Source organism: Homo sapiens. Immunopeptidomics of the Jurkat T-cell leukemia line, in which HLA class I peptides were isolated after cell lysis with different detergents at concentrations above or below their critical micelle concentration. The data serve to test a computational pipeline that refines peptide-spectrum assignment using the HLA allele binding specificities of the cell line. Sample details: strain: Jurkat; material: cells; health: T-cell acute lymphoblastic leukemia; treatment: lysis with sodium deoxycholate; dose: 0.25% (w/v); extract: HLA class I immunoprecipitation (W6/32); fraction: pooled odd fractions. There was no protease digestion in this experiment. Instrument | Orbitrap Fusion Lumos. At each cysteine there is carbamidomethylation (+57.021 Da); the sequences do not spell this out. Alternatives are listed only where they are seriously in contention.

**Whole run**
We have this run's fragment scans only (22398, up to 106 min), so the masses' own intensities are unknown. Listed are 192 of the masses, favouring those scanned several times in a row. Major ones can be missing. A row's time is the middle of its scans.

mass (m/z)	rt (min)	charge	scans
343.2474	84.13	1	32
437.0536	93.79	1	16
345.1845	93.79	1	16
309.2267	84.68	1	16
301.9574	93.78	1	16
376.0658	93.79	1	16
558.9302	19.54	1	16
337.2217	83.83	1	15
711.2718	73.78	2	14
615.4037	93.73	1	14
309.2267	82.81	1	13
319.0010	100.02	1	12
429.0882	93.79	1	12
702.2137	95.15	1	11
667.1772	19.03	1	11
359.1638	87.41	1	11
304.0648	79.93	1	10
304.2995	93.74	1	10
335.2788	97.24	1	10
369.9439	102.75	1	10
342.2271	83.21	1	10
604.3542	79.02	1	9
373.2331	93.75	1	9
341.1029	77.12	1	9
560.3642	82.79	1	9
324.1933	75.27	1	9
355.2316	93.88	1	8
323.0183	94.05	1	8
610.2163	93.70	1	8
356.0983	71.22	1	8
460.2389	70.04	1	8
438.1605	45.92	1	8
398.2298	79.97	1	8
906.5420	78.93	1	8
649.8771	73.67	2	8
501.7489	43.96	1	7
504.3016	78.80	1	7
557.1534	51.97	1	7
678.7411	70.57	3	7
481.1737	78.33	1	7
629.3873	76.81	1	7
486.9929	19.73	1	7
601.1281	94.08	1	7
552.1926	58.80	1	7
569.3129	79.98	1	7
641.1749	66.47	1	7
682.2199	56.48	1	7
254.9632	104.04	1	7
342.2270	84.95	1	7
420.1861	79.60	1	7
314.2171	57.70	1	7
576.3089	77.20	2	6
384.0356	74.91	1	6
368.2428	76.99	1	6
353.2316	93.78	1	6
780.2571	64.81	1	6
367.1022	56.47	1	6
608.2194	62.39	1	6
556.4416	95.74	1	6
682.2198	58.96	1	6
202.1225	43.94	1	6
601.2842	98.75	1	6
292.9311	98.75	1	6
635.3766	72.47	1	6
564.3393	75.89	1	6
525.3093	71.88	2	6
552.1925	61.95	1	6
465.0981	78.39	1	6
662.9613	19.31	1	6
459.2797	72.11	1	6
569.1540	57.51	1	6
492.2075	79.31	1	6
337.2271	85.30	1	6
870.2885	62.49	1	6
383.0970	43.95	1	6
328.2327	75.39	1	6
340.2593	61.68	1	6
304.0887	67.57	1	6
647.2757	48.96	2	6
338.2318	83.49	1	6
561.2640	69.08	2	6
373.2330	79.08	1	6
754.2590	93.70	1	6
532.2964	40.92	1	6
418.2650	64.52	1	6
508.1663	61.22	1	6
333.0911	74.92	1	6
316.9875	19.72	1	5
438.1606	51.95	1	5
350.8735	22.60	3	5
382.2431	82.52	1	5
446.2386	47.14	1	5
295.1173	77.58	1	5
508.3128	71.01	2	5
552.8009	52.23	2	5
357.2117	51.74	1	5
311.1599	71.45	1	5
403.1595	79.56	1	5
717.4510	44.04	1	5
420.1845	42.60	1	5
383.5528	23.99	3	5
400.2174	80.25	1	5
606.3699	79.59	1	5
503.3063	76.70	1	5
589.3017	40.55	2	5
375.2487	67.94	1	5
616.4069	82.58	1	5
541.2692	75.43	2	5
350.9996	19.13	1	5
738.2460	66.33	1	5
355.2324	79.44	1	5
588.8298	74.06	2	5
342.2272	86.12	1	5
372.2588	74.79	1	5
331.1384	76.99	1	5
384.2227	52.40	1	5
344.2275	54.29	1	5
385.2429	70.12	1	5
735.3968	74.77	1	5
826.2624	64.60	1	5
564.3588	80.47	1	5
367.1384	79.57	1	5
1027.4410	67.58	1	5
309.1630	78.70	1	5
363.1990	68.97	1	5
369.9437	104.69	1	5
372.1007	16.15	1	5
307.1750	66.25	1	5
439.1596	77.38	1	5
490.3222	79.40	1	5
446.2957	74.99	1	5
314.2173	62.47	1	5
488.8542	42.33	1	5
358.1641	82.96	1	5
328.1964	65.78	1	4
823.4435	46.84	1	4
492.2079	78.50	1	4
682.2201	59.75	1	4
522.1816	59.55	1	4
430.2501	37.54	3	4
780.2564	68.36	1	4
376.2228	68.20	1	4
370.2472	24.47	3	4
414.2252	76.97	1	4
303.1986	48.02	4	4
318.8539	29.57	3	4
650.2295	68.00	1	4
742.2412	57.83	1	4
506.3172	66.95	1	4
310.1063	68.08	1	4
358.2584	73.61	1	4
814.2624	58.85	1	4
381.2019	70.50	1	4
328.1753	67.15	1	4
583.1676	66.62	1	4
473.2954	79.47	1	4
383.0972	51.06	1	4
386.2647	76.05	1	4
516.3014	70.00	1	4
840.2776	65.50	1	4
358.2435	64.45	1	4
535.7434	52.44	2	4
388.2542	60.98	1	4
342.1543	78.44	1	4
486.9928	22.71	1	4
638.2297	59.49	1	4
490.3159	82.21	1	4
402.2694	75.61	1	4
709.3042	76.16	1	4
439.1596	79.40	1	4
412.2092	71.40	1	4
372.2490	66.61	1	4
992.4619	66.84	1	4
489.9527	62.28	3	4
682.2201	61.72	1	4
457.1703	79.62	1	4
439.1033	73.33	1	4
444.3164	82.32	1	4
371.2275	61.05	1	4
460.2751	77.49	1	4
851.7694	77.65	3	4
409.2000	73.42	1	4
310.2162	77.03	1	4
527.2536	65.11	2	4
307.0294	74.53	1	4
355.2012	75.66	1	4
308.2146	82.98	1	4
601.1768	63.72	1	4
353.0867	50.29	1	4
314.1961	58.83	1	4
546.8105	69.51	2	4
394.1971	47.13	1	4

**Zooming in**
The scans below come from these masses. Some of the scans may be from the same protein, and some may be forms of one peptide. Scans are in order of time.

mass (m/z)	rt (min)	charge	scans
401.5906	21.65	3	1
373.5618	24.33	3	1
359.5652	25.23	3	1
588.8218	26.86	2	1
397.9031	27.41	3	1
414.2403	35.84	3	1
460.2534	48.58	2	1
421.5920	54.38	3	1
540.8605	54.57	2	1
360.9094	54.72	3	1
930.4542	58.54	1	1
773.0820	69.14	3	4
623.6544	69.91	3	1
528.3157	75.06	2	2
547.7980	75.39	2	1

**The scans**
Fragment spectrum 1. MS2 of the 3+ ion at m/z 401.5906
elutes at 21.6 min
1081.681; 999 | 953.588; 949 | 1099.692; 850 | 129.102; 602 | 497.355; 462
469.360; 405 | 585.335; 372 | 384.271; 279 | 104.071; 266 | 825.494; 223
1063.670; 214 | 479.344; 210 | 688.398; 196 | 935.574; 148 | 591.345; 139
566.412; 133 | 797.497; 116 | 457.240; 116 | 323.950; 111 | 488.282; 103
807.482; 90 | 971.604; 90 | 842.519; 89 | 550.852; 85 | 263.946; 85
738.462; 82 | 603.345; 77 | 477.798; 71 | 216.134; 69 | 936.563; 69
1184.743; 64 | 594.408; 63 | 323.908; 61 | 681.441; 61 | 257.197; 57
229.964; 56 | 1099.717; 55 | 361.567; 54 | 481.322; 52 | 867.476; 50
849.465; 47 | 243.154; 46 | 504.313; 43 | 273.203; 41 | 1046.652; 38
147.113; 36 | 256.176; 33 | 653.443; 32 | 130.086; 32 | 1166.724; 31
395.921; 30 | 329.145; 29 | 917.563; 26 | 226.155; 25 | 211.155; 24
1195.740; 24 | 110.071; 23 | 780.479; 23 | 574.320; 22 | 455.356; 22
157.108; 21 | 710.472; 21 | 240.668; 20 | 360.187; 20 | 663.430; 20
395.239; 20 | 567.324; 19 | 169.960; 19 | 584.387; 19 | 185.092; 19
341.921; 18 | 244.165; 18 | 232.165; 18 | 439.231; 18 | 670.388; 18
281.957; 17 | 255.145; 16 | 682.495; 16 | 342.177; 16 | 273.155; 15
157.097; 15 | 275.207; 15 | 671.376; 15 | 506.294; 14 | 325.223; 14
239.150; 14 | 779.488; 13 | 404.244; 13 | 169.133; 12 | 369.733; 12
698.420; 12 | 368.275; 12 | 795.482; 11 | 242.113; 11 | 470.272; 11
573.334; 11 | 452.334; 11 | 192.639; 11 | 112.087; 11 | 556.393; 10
Candidates, best first: no confident match

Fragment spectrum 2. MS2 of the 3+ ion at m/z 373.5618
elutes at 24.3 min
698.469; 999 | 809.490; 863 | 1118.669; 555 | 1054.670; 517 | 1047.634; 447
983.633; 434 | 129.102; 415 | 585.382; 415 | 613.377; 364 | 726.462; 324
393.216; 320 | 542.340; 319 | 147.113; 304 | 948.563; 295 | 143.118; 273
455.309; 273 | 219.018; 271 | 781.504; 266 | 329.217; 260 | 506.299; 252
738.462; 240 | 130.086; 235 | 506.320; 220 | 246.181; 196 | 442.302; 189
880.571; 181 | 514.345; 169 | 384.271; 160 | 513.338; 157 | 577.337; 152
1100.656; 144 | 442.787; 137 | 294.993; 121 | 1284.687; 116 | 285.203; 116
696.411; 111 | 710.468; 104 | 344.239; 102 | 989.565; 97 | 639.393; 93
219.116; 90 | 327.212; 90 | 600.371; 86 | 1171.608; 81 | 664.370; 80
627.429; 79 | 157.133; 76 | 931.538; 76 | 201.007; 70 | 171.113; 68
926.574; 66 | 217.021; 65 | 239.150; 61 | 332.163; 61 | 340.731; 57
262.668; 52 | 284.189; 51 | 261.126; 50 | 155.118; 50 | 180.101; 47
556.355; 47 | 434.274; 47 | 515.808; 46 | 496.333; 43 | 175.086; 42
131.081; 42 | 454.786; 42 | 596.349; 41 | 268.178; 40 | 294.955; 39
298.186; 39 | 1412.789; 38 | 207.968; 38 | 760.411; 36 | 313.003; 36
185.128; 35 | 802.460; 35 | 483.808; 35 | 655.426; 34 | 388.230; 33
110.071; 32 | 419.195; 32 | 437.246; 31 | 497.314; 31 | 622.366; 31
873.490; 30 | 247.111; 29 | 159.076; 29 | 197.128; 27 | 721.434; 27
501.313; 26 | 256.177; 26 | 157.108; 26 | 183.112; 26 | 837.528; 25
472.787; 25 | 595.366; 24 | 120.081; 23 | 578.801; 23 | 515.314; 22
Candidates, best first: {"AVRKSAIM(+15.99)VK": 0.99}
Peak assignments: 129.102 (y1-H2O+), 130.086 (y1-NH3+), 143.118 (a2+), 147.113 (y1+), 171.113 (b2+), 246.181 (y2+), 262.668 (b5-H2O++), 298.186 (b6-H2O++), 327.212 (b3+), 329.217 (y3-CH4SO+), 332.163 (internal-AIM(+15.99)), 384.271 (internal-VRK), 393.216 (y3+), 419.195 (internal-SAIM(+15.99)), 442.302 (y4-CH4SO+), 455.309 (b4+), 506.299 (y4+), 513.338 (y5-CH4SO+), 514.345 (a5+), 515.314 (y9-H2O++), 515.808 (y9-NH3++), 542.340 (b5+), 577.337 (y5+), 585.382 (a6+), 595.366 (b6-H2O+), 596.349 (b6-NH3+), 600.371 (y6-CH4SO+), 613.377 (b6+), 664.370 (y6+), 698.469 (a7+), 726.462 (b7+), 873.490 (b8+), 931.538 (y8-NH3+), 948.563 (y8+), 983.633 (y9-CH4SO+), 1047.634 (y9+), 1118.669 (precursor+)

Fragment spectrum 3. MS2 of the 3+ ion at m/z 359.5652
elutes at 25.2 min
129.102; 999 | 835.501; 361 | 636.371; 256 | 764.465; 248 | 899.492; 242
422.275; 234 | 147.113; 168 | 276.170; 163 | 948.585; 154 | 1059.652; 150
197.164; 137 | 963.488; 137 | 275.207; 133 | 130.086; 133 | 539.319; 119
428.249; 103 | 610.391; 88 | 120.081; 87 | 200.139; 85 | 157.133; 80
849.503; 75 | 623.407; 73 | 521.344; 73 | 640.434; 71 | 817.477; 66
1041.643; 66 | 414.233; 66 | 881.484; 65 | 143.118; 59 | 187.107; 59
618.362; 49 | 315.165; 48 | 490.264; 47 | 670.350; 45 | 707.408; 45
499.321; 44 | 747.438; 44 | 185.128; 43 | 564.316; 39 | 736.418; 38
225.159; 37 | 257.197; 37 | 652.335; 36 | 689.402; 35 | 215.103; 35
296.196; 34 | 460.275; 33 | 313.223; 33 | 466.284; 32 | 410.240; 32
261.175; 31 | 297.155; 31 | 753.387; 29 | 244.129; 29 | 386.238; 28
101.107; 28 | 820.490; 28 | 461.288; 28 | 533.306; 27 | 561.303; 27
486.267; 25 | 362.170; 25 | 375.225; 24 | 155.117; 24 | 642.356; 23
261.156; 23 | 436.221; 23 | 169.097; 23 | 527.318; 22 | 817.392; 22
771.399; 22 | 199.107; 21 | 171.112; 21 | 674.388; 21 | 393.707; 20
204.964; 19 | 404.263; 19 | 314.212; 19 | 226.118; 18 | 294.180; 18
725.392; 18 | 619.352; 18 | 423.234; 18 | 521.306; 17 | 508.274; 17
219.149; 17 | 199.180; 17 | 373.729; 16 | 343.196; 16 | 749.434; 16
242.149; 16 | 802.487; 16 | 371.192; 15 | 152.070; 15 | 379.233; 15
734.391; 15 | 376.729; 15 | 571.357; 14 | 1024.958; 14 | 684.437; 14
Candidates, best first: {"KIAKDVFKK": 0.99}
Peak assignments: 101.107 (a1+), 120.081 (imm F), 129.102 (y1-H2O+), 130.086 (y1-NH3+), 147.113 (y1+), 225.159 (b2-NH3+), 257.197 (y2-H2O+), 261.175 (y4++), 275.207 (y2+), 296.196 (b3-NH3+), 313.223 (b3+), 315.165 (internal-AKD), 343.196 (internal-KDV), 362.170 (internal-DVF), 373.729 (y6-H2O++), 404.263 (y3-H2O+), 414.233 (internal-AKDV), 422.275 (y3+), 428.249 (internal-IAKD), 466.284 (y8-NH3++), 490.264 (internal-KDVF), 521.344 (y4+), 539.319 (b5-NH3+), 618.362 (y5-H2O+), 636.371 (y5+), 747.438 (y6-NH3+), 764.465 (y6+), 802.487 (b7+), 835.501 (y7+), 948.585 (y8+)

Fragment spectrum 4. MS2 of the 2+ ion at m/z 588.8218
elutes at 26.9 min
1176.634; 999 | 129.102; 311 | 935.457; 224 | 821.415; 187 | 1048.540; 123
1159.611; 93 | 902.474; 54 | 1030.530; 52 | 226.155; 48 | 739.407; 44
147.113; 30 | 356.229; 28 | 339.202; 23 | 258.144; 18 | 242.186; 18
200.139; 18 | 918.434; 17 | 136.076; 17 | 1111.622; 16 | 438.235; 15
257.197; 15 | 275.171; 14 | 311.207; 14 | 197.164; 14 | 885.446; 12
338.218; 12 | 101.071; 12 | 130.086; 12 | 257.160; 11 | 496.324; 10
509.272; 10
Candidates, best first: {"KINPNTAYQK": 0.99}
Peak assignments: 101.071 (imm Q), 129.102 (y1-H2O+), 130.086 (y1-NH3+), 136.076 (imm Y), 147.113 (y1+), 242.186 (b2+), 257.160 (y2-H2O+), 258.144 (y2-NH3+), 275.171 (y2+), 338.218 (b3-H2O+), 339.202 (b3-NH3+), 356.229 (b3+), 438.235 (y3+), 509.272 (y4+), 739.407 (b7+), 821.415 (y7+), 885.446 (b8-NH3+), 902.474 (b8+), 918.434 (y8-NH3+), 935.457 (y8+), 1030.530 (b9+), 1048.540 (y9+), 1176.634 (precursor+)

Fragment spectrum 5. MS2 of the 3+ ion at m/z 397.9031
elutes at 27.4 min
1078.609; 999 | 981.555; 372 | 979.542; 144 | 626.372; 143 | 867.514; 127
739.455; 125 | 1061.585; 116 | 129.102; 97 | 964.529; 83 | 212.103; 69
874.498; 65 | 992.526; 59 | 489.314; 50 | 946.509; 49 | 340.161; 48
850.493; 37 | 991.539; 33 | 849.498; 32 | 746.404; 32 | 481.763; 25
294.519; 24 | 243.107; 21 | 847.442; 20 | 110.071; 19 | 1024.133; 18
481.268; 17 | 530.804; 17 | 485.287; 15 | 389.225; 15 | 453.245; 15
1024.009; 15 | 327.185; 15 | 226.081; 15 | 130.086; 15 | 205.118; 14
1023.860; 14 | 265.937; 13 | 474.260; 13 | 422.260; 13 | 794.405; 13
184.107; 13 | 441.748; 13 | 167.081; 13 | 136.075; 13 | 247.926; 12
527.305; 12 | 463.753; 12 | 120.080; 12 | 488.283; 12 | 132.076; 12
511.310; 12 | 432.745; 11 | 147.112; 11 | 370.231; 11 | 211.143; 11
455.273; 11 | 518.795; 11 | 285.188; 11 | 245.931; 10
Candidates, best first: {"LPNQLHRKSV": 0.99}
Peak assignments: 110.071 (imm H), 184.107 (internal-PN-CO), 205.118 (y2+), 211.143 (b2+), 212.103 (internal-PN), 243.107 (internal-NQ), 340.161 (internal-PNQ), 370.231 (y6++), 422.260 (internal-HRK), 453.245 (b4+), 485.287 (b8-H2O++), 489.314 (y4+), 530.804 (y9-H2O++), 626.372 (y5+), 739.455 (y6+), 746.404 (internal-PNQLHR), 849.498 (y7-H2O+), 850.493 (y7-NH3+), 867.514 (y7+), 964.529 (y8-NH3+), 981.555 (y8+), 1061.585 (y9-NH3+), 1078.609 (y9+)

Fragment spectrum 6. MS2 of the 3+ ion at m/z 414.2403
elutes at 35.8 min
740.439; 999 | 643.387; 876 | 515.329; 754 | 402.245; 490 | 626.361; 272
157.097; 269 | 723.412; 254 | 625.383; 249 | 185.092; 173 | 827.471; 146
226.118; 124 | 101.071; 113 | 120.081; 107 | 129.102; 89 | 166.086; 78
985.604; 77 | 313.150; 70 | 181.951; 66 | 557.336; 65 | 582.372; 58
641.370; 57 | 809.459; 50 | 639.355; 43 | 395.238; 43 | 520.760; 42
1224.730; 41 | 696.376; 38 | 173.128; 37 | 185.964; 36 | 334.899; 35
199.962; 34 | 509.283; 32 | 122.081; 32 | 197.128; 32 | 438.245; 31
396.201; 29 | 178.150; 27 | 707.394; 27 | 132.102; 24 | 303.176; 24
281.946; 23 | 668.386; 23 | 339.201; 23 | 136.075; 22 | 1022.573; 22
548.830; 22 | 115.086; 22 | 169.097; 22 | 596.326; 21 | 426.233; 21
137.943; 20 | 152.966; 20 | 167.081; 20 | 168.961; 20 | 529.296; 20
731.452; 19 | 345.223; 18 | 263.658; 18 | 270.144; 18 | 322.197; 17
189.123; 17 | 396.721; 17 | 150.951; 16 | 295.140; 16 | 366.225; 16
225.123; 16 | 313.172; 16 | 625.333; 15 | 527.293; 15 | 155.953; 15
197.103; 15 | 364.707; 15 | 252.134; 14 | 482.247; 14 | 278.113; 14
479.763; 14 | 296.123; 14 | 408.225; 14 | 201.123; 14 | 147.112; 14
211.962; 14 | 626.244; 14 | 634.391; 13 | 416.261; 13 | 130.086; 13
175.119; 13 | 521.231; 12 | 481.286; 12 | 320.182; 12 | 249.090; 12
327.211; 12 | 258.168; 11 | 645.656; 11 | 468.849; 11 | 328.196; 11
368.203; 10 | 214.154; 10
Candidates, best first: not identified

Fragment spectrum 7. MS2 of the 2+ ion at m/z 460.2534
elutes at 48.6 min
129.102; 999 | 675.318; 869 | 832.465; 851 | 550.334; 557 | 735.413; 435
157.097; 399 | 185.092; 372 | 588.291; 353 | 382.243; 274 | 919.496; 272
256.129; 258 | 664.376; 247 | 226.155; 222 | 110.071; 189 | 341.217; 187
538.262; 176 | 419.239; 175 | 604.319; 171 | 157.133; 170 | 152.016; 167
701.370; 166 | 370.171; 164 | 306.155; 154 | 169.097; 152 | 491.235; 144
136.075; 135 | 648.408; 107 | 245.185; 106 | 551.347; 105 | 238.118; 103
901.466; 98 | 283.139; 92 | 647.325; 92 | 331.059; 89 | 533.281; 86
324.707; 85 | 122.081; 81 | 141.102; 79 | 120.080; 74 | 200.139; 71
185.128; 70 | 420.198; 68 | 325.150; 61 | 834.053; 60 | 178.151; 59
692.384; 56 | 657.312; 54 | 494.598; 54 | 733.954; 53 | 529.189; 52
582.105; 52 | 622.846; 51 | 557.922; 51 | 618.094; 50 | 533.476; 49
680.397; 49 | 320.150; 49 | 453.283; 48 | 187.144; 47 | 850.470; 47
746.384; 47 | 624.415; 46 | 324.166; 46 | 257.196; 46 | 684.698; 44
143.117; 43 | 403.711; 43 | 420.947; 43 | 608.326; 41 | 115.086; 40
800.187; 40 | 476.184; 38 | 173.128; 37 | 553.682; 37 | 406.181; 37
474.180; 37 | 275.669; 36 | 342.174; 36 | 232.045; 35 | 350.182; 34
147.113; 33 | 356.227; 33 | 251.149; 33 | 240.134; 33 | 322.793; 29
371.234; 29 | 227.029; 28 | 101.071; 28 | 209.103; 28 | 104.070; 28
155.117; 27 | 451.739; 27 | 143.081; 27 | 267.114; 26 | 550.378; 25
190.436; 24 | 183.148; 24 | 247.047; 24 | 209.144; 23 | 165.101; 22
Candidates, best first: {"SPANPAHIL": 0.99}
Peak assignments: 110.071 (imm H), 141.102 (internal-PA-CO), 157.097 (a2+), 169.097 (internal-PA), 185.092 (b2+), 209.103 (internal-AH), 238.118 (b3-H2O+), 245.185 (y2+), 251.149 (internal-HI), 256.129 (b3+), 275.669 (y5++), 283.139 (internal-PAN), 306.155 (internal-PAH), 342.174 (a4+), 370.171 (b4+), 382.243 (y3+), 419.239 (internal-PAHI), 420.198 (internal-NPAH), 451.739 (precursor-NH3++), 453.283 (y4+), 538.262 (b6+), 550.334 (y5+), 588.291 (internal-PANPAH), 647.325 (a7+), 657.312 (b7-H2O+), 664.376 (y6+), 675.318 (b7+), 735.413 (y7+), 832.465 (y8+), 919.496 (precursor+)

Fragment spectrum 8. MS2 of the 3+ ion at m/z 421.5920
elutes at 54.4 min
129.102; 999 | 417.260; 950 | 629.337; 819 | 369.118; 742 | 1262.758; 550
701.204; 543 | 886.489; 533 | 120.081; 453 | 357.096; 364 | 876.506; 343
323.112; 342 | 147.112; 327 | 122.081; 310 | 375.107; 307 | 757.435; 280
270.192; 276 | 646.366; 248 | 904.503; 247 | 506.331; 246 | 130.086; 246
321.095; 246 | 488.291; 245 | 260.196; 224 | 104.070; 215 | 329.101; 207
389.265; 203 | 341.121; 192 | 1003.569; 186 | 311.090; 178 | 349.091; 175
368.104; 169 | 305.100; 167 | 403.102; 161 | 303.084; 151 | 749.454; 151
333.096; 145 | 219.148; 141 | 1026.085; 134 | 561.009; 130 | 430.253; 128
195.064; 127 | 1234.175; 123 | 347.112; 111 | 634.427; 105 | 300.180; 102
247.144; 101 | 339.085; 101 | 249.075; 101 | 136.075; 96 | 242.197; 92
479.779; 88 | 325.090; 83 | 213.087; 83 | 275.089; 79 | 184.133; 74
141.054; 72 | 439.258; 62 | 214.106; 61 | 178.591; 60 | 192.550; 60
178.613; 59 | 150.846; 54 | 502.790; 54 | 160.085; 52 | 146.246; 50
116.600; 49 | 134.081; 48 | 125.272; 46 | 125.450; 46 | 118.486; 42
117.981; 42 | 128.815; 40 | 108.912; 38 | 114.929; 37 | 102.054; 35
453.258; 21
Candidates, best first: {"RIFPDKFVLK": 0.99}
Peak assignments: 120.081 (imm F), 129.102 (y1-H2O+), 130.086 (y1-NH3+), 147.112 (y1+), 242.197 (a2+), 260.196 (y2+), 270.192 (b2+), 389.265 (a3+), 417.260 (b3+), 506.331 (y4+), 629.337 (b5+), 634.427 (y5+), 749.454 (y6+), 757.435 (b6+), 876.506 (a7+), 886.489 (b7-H2O+), 904.503 (b7+), 1003.569 (b8+), 1262.758 (precursor+)

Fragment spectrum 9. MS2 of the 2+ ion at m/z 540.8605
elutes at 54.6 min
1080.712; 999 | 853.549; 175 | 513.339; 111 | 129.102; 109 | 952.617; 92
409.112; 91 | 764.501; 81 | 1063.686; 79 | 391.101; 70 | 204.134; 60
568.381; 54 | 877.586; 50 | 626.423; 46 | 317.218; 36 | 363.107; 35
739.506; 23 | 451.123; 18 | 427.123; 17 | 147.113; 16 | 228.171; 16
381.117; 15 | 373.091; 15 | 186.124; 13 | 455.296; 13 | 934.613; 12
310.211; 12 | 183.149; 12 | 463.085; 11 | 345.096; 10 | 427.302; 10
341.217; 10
Candidates, best first: {"KVNIIPVIGK": 0.99}
Peak assignments: 129.102 (y1-H2O+), 147.113 (y1+), 186.124 (y2-H2O+), 204.134 (y2+), 228.171 (b2+), 310.211 (internal-IPV), 317.218 (y3+), 341.217 (internal-NII), 427.302 (a4+), 455.296 (b4+), 513.339 (y5+), 568.381 (b5+), 626.423 (y6+), 739.506 (y7+), 764.501 (b7+), 853.549 (y8+), 877.586 (b8+), 934.613 (b9+), 952.617 (y9+), 1080.712 (precursor+)

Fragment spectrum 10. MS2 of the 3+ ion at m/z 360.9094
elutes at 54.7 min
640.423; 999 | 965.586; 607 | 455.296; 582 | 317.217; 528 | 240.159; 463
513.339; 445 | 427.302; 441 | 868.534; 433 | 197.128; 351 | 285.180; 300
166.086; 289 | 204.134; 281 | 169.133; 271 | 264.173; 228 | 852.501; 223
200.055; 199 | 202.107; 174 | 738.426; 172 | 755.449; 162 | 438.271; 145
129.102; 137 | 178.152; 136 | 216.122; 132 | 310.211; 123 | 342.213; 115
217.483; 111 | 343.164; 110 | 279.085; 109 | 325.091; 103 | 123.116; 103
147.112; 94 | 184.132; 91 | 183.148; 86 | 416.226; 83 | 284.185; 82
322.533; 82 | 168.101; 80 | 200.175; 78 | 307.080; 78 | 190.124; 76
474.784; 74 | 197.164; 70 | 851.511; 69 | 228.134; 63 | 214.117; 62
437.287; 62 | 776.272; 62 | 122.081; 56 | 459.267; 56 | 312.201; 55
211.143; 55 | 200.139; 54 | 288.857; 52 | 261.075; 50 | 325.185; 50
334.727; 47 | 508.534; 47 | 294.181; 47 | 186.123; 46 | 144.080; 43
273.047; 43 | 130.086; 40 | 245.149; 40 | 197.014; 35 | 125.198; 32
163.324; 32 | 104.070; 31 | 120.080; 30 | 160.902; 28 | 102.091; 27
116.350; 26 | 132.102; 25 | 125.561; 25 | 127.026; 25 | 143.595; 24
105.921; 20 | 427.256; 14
The same neutral mass as scan 9, at another charge and at about the same time. Shared peaks include scan 9's b4+, y1+, y2+, y3+ and y5+.
Candidates, best first: {"KVNIIPVIGK": 0.99}
Peak assignments: 129.102 (y1-H2O+), 130.086 (y1-NH3+), 147.112 (y1+), 186.123 (y2-H2O+), 200.175 (a2+), 204.134 (y2+), 211.143 (b2-NH3+), 310.211 (internal-IPV), 317.217 (y3+), 325.185 (b3-NH3+), 342.213 (b3+), 427.302 (a4+), 437.287 (b4-H2O+), 438.271 (b4-NH3+), 455.296 (b4+), 513.339 (y5+)

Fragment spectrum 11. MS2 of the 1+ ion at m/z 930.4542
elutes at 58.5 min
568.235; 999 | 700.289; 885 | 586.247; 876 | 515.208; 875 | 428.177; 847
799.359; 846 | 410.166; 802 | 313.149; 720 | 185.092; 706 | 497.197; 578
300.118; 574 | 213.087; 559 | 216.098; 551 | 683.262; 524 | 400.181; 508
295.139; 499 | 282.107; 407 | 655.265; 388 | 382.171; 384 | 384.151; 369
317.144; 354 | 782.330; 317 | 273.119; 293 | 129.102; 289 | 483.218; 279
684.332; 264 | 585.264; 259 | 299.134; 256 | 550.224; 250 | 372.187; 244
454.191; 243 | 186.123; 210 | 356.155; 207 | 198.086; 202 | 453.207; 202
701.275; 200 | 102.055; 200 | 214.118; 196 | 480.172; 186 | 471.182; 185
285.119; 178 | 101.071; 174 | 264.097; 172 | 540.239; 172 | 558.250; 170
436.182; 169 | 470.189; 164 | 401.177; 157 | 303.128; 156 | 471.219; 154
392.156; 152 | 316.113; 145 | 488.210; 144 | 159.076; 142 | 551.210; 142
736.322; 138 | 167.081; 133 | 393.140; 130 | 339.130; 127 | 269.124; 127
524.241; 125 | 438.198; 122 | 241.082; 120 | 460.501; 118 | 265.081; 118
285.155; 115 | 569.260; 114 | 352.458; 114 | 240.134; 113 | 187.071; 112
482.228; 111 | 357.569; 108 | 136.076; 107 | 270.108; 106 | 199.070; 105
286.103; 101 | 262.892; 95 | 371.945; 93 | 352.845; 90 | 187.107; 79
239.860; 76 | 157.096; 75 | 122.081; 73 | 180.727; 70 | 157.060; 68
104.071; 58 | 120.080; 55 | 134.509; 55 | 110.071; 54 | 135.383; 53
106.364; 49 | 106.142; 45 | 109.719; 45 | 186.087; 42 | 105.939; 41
Candidates, best first: {"DPSQSANVL": 0.99}
Peak assignments: 101.071 (imm Q), 185.092 (a2+), 213.087 (b2+), 273.119 (internal-SAN), 285.119 (internal-SQS-H2O), 285.155 (internal-ANV), 295.139 (internal-PSQ-H2O), 300.118 (b3+), 303.128 (internal-SQS), 313.149 (internal-PSQ), 372.187 (internal-SANV), 400.181 (a4+), 401.177 (internal-QSAN), 410.166 (b4-H2O+), 428.177 (b4+), 471.219 (internal-PSQSA), 497.197 (b5-H2O+), 515.208 (b5+), 558.250 (a6+), 568.235 (b6-H2O+), 585.264 (internal-PSQSAN), 586.247 (b6+), 683.262 (b7-NH3+), 700.289 (b7+), 782.330 (b8-NH3+), 799.359 (b8+)

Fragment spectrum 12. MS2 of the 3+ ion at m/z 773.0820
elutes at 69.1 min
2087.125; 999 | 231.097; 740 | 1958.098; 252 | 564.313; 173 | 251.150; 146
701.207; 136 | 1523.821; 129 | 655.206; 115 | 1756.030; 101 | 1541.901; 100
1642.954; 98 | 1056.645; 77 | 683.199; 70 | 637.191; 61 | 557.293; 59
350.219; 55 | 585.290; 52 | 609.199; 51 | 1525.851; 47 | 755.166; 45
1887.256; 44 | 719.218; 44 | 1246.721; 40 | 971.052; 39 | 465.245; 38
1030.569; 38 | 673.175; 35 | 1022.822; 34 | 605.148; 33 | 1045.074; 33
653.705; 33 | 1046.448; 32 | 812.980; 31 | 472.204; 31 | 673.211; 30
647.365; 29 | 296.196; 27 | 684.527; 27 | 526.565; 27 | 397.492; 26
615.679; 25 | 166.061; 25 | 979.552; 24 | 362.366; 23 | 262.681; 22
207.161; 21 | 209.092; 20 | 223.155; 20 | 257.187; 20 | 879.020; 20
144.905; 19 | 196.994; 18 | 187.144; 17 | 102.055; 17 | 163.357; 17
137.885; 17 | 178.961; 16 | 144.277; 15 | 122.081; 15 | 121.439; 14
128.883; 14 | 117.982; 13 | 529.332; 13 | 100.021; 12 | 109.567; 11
Candidates, best first: {"LHVDVPKDLTKPVVTISDEPD": 0.99}
Peak assignments: 102.055 (imm E), 223.155 (a2+), 231.097 (y2+), 251.150 (b2+), 296.196 (internal-PVV), 350.219 (b3+), 465.245 (b4+), 564.313 (b5+), 812.980 (b15-H2O++), 979.552 (b18++), 1246.721 (b11+), 1541.901 (b14+), 1642.954 (b15+), 1756.030 (b16+), 1958.098 (b18+), 2087.125 (b19+)

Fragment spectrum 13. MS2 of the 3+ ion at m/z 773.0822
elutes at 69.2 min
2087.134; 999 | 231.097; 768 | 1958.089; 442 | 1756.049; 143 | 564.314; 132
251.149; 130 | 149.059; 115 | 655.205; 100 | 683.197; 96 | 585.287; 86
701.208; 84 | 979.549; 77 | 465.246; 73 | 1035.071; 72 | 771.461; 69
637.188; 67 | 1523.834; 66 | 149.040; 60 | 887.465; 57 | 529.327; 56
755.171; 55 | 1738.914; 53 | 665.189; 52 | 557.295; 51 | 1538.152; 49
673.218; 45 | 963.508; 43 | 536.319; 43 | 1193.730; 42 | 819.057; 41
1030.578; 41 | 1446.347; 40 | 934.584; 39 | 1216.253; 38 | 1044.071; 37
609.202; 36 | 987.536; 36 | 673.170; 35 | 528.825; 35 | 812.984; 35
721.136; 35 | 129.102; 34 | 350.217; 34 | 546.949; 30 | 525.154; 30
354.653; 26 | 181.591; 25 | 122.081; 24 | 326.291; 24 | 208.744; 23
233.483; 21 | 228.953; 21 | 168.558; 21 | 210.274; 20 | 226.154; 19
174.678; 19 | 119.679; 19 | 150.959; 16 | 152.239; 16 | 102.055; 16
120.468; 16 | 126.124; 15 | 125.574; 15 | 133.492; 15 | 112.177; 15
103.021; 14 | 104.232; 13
Same precursor as scan 12 and at about the same time. Shared peaks include that scan's b3+, b4+, b5+, b16+, b18+, b18++, b19+ and y2+.
Candidates, best first: {"LHVDVPKDLTKPVVTISDEPD": 0.90}
Peak assignments: 102.055 (imm E), 226.154 (internal-PK), 231.097 (y2+), 251.149 (b2+), 350.217 (b3+), 465.246 (b4+), 536.319 (a5+), 564.314 (b5+), 771.461 (b14++), 887.465 (b8-NH3+), 979.549 (b18++), 1035.071 (b19-H2O++), 1044.071 (b19++), 1756.049 (b16+), 1958.089 (b18+), 2087.134 (b19+)

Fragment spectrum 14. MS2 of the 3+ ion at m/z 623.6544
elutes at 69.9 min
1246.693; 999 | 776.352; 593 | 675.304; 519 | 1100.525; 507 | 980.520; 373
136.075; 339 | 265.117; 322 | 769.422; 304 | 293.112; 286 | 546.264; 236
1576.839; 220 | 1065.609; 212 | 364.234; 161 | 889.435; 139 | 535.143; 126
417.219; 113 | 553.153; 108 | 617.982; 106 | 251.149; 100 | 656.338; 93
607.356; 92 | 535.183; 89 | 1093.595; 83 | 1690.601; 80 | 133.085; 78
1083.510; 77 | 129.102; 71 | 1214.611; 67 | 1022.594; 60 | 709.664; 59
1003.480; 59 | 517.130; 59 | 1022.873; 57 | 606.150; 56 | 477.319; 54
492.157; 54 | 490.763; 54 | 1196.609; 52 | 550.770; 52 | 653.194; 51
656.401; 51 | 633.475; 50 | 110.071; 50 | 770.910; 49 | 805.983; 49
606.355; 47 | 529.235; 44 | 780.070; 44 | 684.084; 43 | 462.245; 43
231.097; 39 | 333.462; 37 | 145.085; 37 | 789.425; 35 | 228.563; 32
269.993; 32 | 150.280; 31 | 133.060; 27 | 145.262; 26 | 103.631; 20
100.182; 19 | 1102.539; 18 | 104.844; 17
Candidates, best first: {"YEILHLPNLTEEQRN": 0.99}
Peak assignments: 110.071 (imm H), 133.060 (y1+), 136.075 (imm Y), 145.085 (y2++), 231.097 (internal-TE), 251.149 (internal-LH), 265.117 (a2+), 293.112 (b2+), 364.234 (internal-ILH), 417.219 (y3+), 462.245 (internal-HLPN), 477.319 (internal-ILHL), 490.763 (b8++), 529.235 (y4-NH3+), 546.264 (y4+), 550.770 (y9++), 617.982 (precursor-NH3+++), 656.338 (b5+), 675.304 (y5+), 769.422 (b6+), 776.352 (y6+), 889.435 (y7+), 980.520 (b8+), 1003.480 (y8+), 1065.609 (a9+), 1083.510 (y9-NH3+), 1093.595 (b9+), 1100.525 (y9+), 1576.839 (y13+)

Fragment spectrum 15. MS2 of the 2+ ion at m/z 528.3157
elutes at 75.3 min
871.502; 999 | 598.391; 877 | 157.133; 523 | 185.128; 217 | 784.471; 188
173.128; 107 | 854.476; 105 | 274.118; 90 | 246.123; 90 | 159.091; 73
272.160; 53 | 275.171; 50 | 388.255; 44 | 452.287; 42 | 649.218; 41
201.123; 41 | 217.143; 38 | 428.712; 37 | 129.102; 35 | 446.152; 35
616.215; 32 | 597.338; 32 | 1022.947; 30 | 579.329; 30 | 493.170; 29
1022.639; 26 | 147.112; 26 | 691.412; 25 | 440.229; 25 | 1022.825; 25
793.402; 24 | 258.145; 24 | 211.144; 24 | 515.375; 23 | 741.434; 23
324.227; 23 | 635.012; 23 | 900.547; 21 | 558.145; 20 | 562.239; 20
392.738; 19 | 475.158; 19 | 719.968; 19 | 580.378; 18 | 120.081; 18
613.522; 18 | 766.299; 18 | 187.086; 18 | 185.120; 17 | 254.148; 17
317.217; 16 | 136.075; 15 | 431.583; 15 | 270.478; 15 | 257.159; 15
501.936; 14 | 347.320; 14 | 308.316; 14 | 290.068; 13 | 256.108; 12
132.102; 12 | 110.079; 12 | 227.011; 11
Candidates, best first: {"AISWPLLQK": 0.99}
Peak assignments: 129.102 (y1-H2O+), 147.112 (y1+), 157.133 (a2+), 159.091 (imm W), 173.128 (internal-IS-CO), 185.128 (b2+), 201.123 (internal-IS), 211.144 (internal-PL), 246.123 (internal-SW-CO), 254.148 (b3-H2O+), 256.108 (internal-SW-H2O), 257.159 (y2-H2O+), 258.145 (y2-NH3+), 272.160 (b3+), 274.118 (internal-SW), 275.171 (y2+), 324.227 (internal-PLL), 388.255 (y3+), 392.738 (y6++), 440.229 (b4-H2O+), 452.287 (internal-PLLQ), 598.391 (y5+), 784.471 (y6+), 854.476 (y7-NH3+), 871.502 (y7+)

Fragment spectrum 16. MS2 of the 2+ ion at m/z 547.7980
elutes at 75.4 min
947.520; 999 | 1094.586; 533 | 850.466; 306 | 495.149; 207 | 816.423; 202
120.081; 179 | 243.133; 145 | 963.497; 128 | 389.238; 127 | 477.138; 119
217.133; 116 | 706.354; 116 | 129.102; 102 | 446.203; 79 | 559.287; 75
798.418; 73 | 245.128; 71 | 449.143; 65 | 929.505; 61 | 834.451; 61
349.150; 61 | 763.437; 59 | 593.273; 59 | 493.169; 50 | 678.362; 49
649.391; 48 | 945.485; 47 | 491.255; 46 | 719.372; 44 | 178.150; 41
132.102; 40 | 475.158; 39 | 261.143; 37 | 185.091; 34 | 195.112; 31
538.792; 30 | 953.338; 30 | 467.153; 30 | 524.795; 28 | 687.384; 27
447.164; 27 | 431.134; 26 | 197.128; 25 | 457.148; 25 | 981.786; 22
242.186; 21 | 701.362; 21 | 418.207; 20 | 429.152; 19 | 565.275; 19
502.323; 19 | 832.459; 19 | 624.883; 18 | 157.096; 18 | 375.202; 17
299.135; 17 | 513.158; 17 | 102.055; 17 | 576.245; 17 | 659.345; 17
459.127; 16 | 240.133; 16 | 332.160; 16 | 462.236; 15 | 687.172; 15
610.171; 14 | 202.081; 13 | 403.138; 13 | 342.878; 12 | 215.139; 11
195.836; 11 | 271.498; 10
Candidates, best first: {"FPSNFIKEL": 0.99}
Peak assignments: 102.055 (imm E), 120.081 (imm F), 132.102 (y1+), 157.096 (internal-PS-CO), 185.091 (internal-PS), 202.081 (internal-SN), 217.133 (a2+), 242.186 (internal-IK), 243.133 (y2-H2O+), 245.128 (b2+), 261.143 (y2+), 299.135 (internal-PSN), 332.160 (b3+), 349.150 (internal-SNF), 375.202 (internal-NFI), 389.238 (y3+), 418.207 (a4+), 446.203 (b4+), 462.236 (internal-SNFI), 502.323 (y4+), 538.792 (precursor-H2O++), 559.287 (internal-PSNFI), 565.275 (a5+), 576.245 (b5-NH3+), 593.273 (b5+), 649.391 (y5+), 678.362 (a6+), 687.384 (internal-PSNFIK), 706.354 (b6+), 763.437 (y6+), 832.459 (y7-H2O+), 834.451 (b7+), 850.466 (y7+), 929.505 (y8-H2O+), 945.485 (b8-H2O+), 947.520 (y8+), 963.497 (b8+), 1094.586 (precursor+)

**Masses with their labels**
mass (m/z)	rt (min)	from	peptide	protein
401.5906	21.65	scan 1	unassigned	-
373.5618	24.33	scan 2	AVRKSAIM(+15.99)VK	ACOX1
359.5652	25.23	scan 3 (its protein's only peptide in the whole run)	KIAKDVFKK	SLC27A4 (rests on one peptide)
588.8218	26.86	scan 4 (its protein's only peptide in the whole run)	KINPNTAYQK	PPP4R3B (or a close relative) (rests on one peptide)
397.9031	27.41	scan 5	LPNQLHRKSV	SEPTIN1
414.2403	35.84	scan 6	unassigned	-
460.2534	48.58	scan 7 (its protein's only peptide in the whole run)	SPANPAHIL	WDR76 (rests on one peptide)
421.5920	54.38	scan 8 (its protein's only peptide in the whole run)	RIFPDKFVLK	CEP192 (rests on one peptide)
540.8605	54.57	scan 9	KVNIIPVIGK	SEPTIN1
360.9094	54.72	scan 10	KVNIIPVIGK	SEPTIN1
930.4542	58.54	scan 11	DPSQSANVL	spa of Staphylococcus aureus, a contaminant
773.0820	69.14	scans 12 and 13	LHVDVPKDLTKPVVTISDEPD	MRPS10
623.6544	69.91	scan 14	YEILHLPNLTEEQRN	spa of Staphylococcus aureus, a contaminant
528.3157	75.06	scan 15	AISWPLLQK	WDHD1
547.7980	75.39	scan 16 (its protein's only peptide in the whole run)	FPSNFIKEL	SH3KBP1 (rests on one peptide)

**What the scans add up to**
- Scans 5, 9 and 10: 2 peptides of Septin-1 (SEPTIN1, Q8WYJ6). These scans cover residues 16-25 and 167-176 of its 372 residues.
- Scans 11 and 14: 2 peptides of Immunoglobulin G-binding protein A (spa, P38507, Staphylococcus aureus), a common contaminant. These scans cover residues 71-79 and 283-297 of its 508 residues.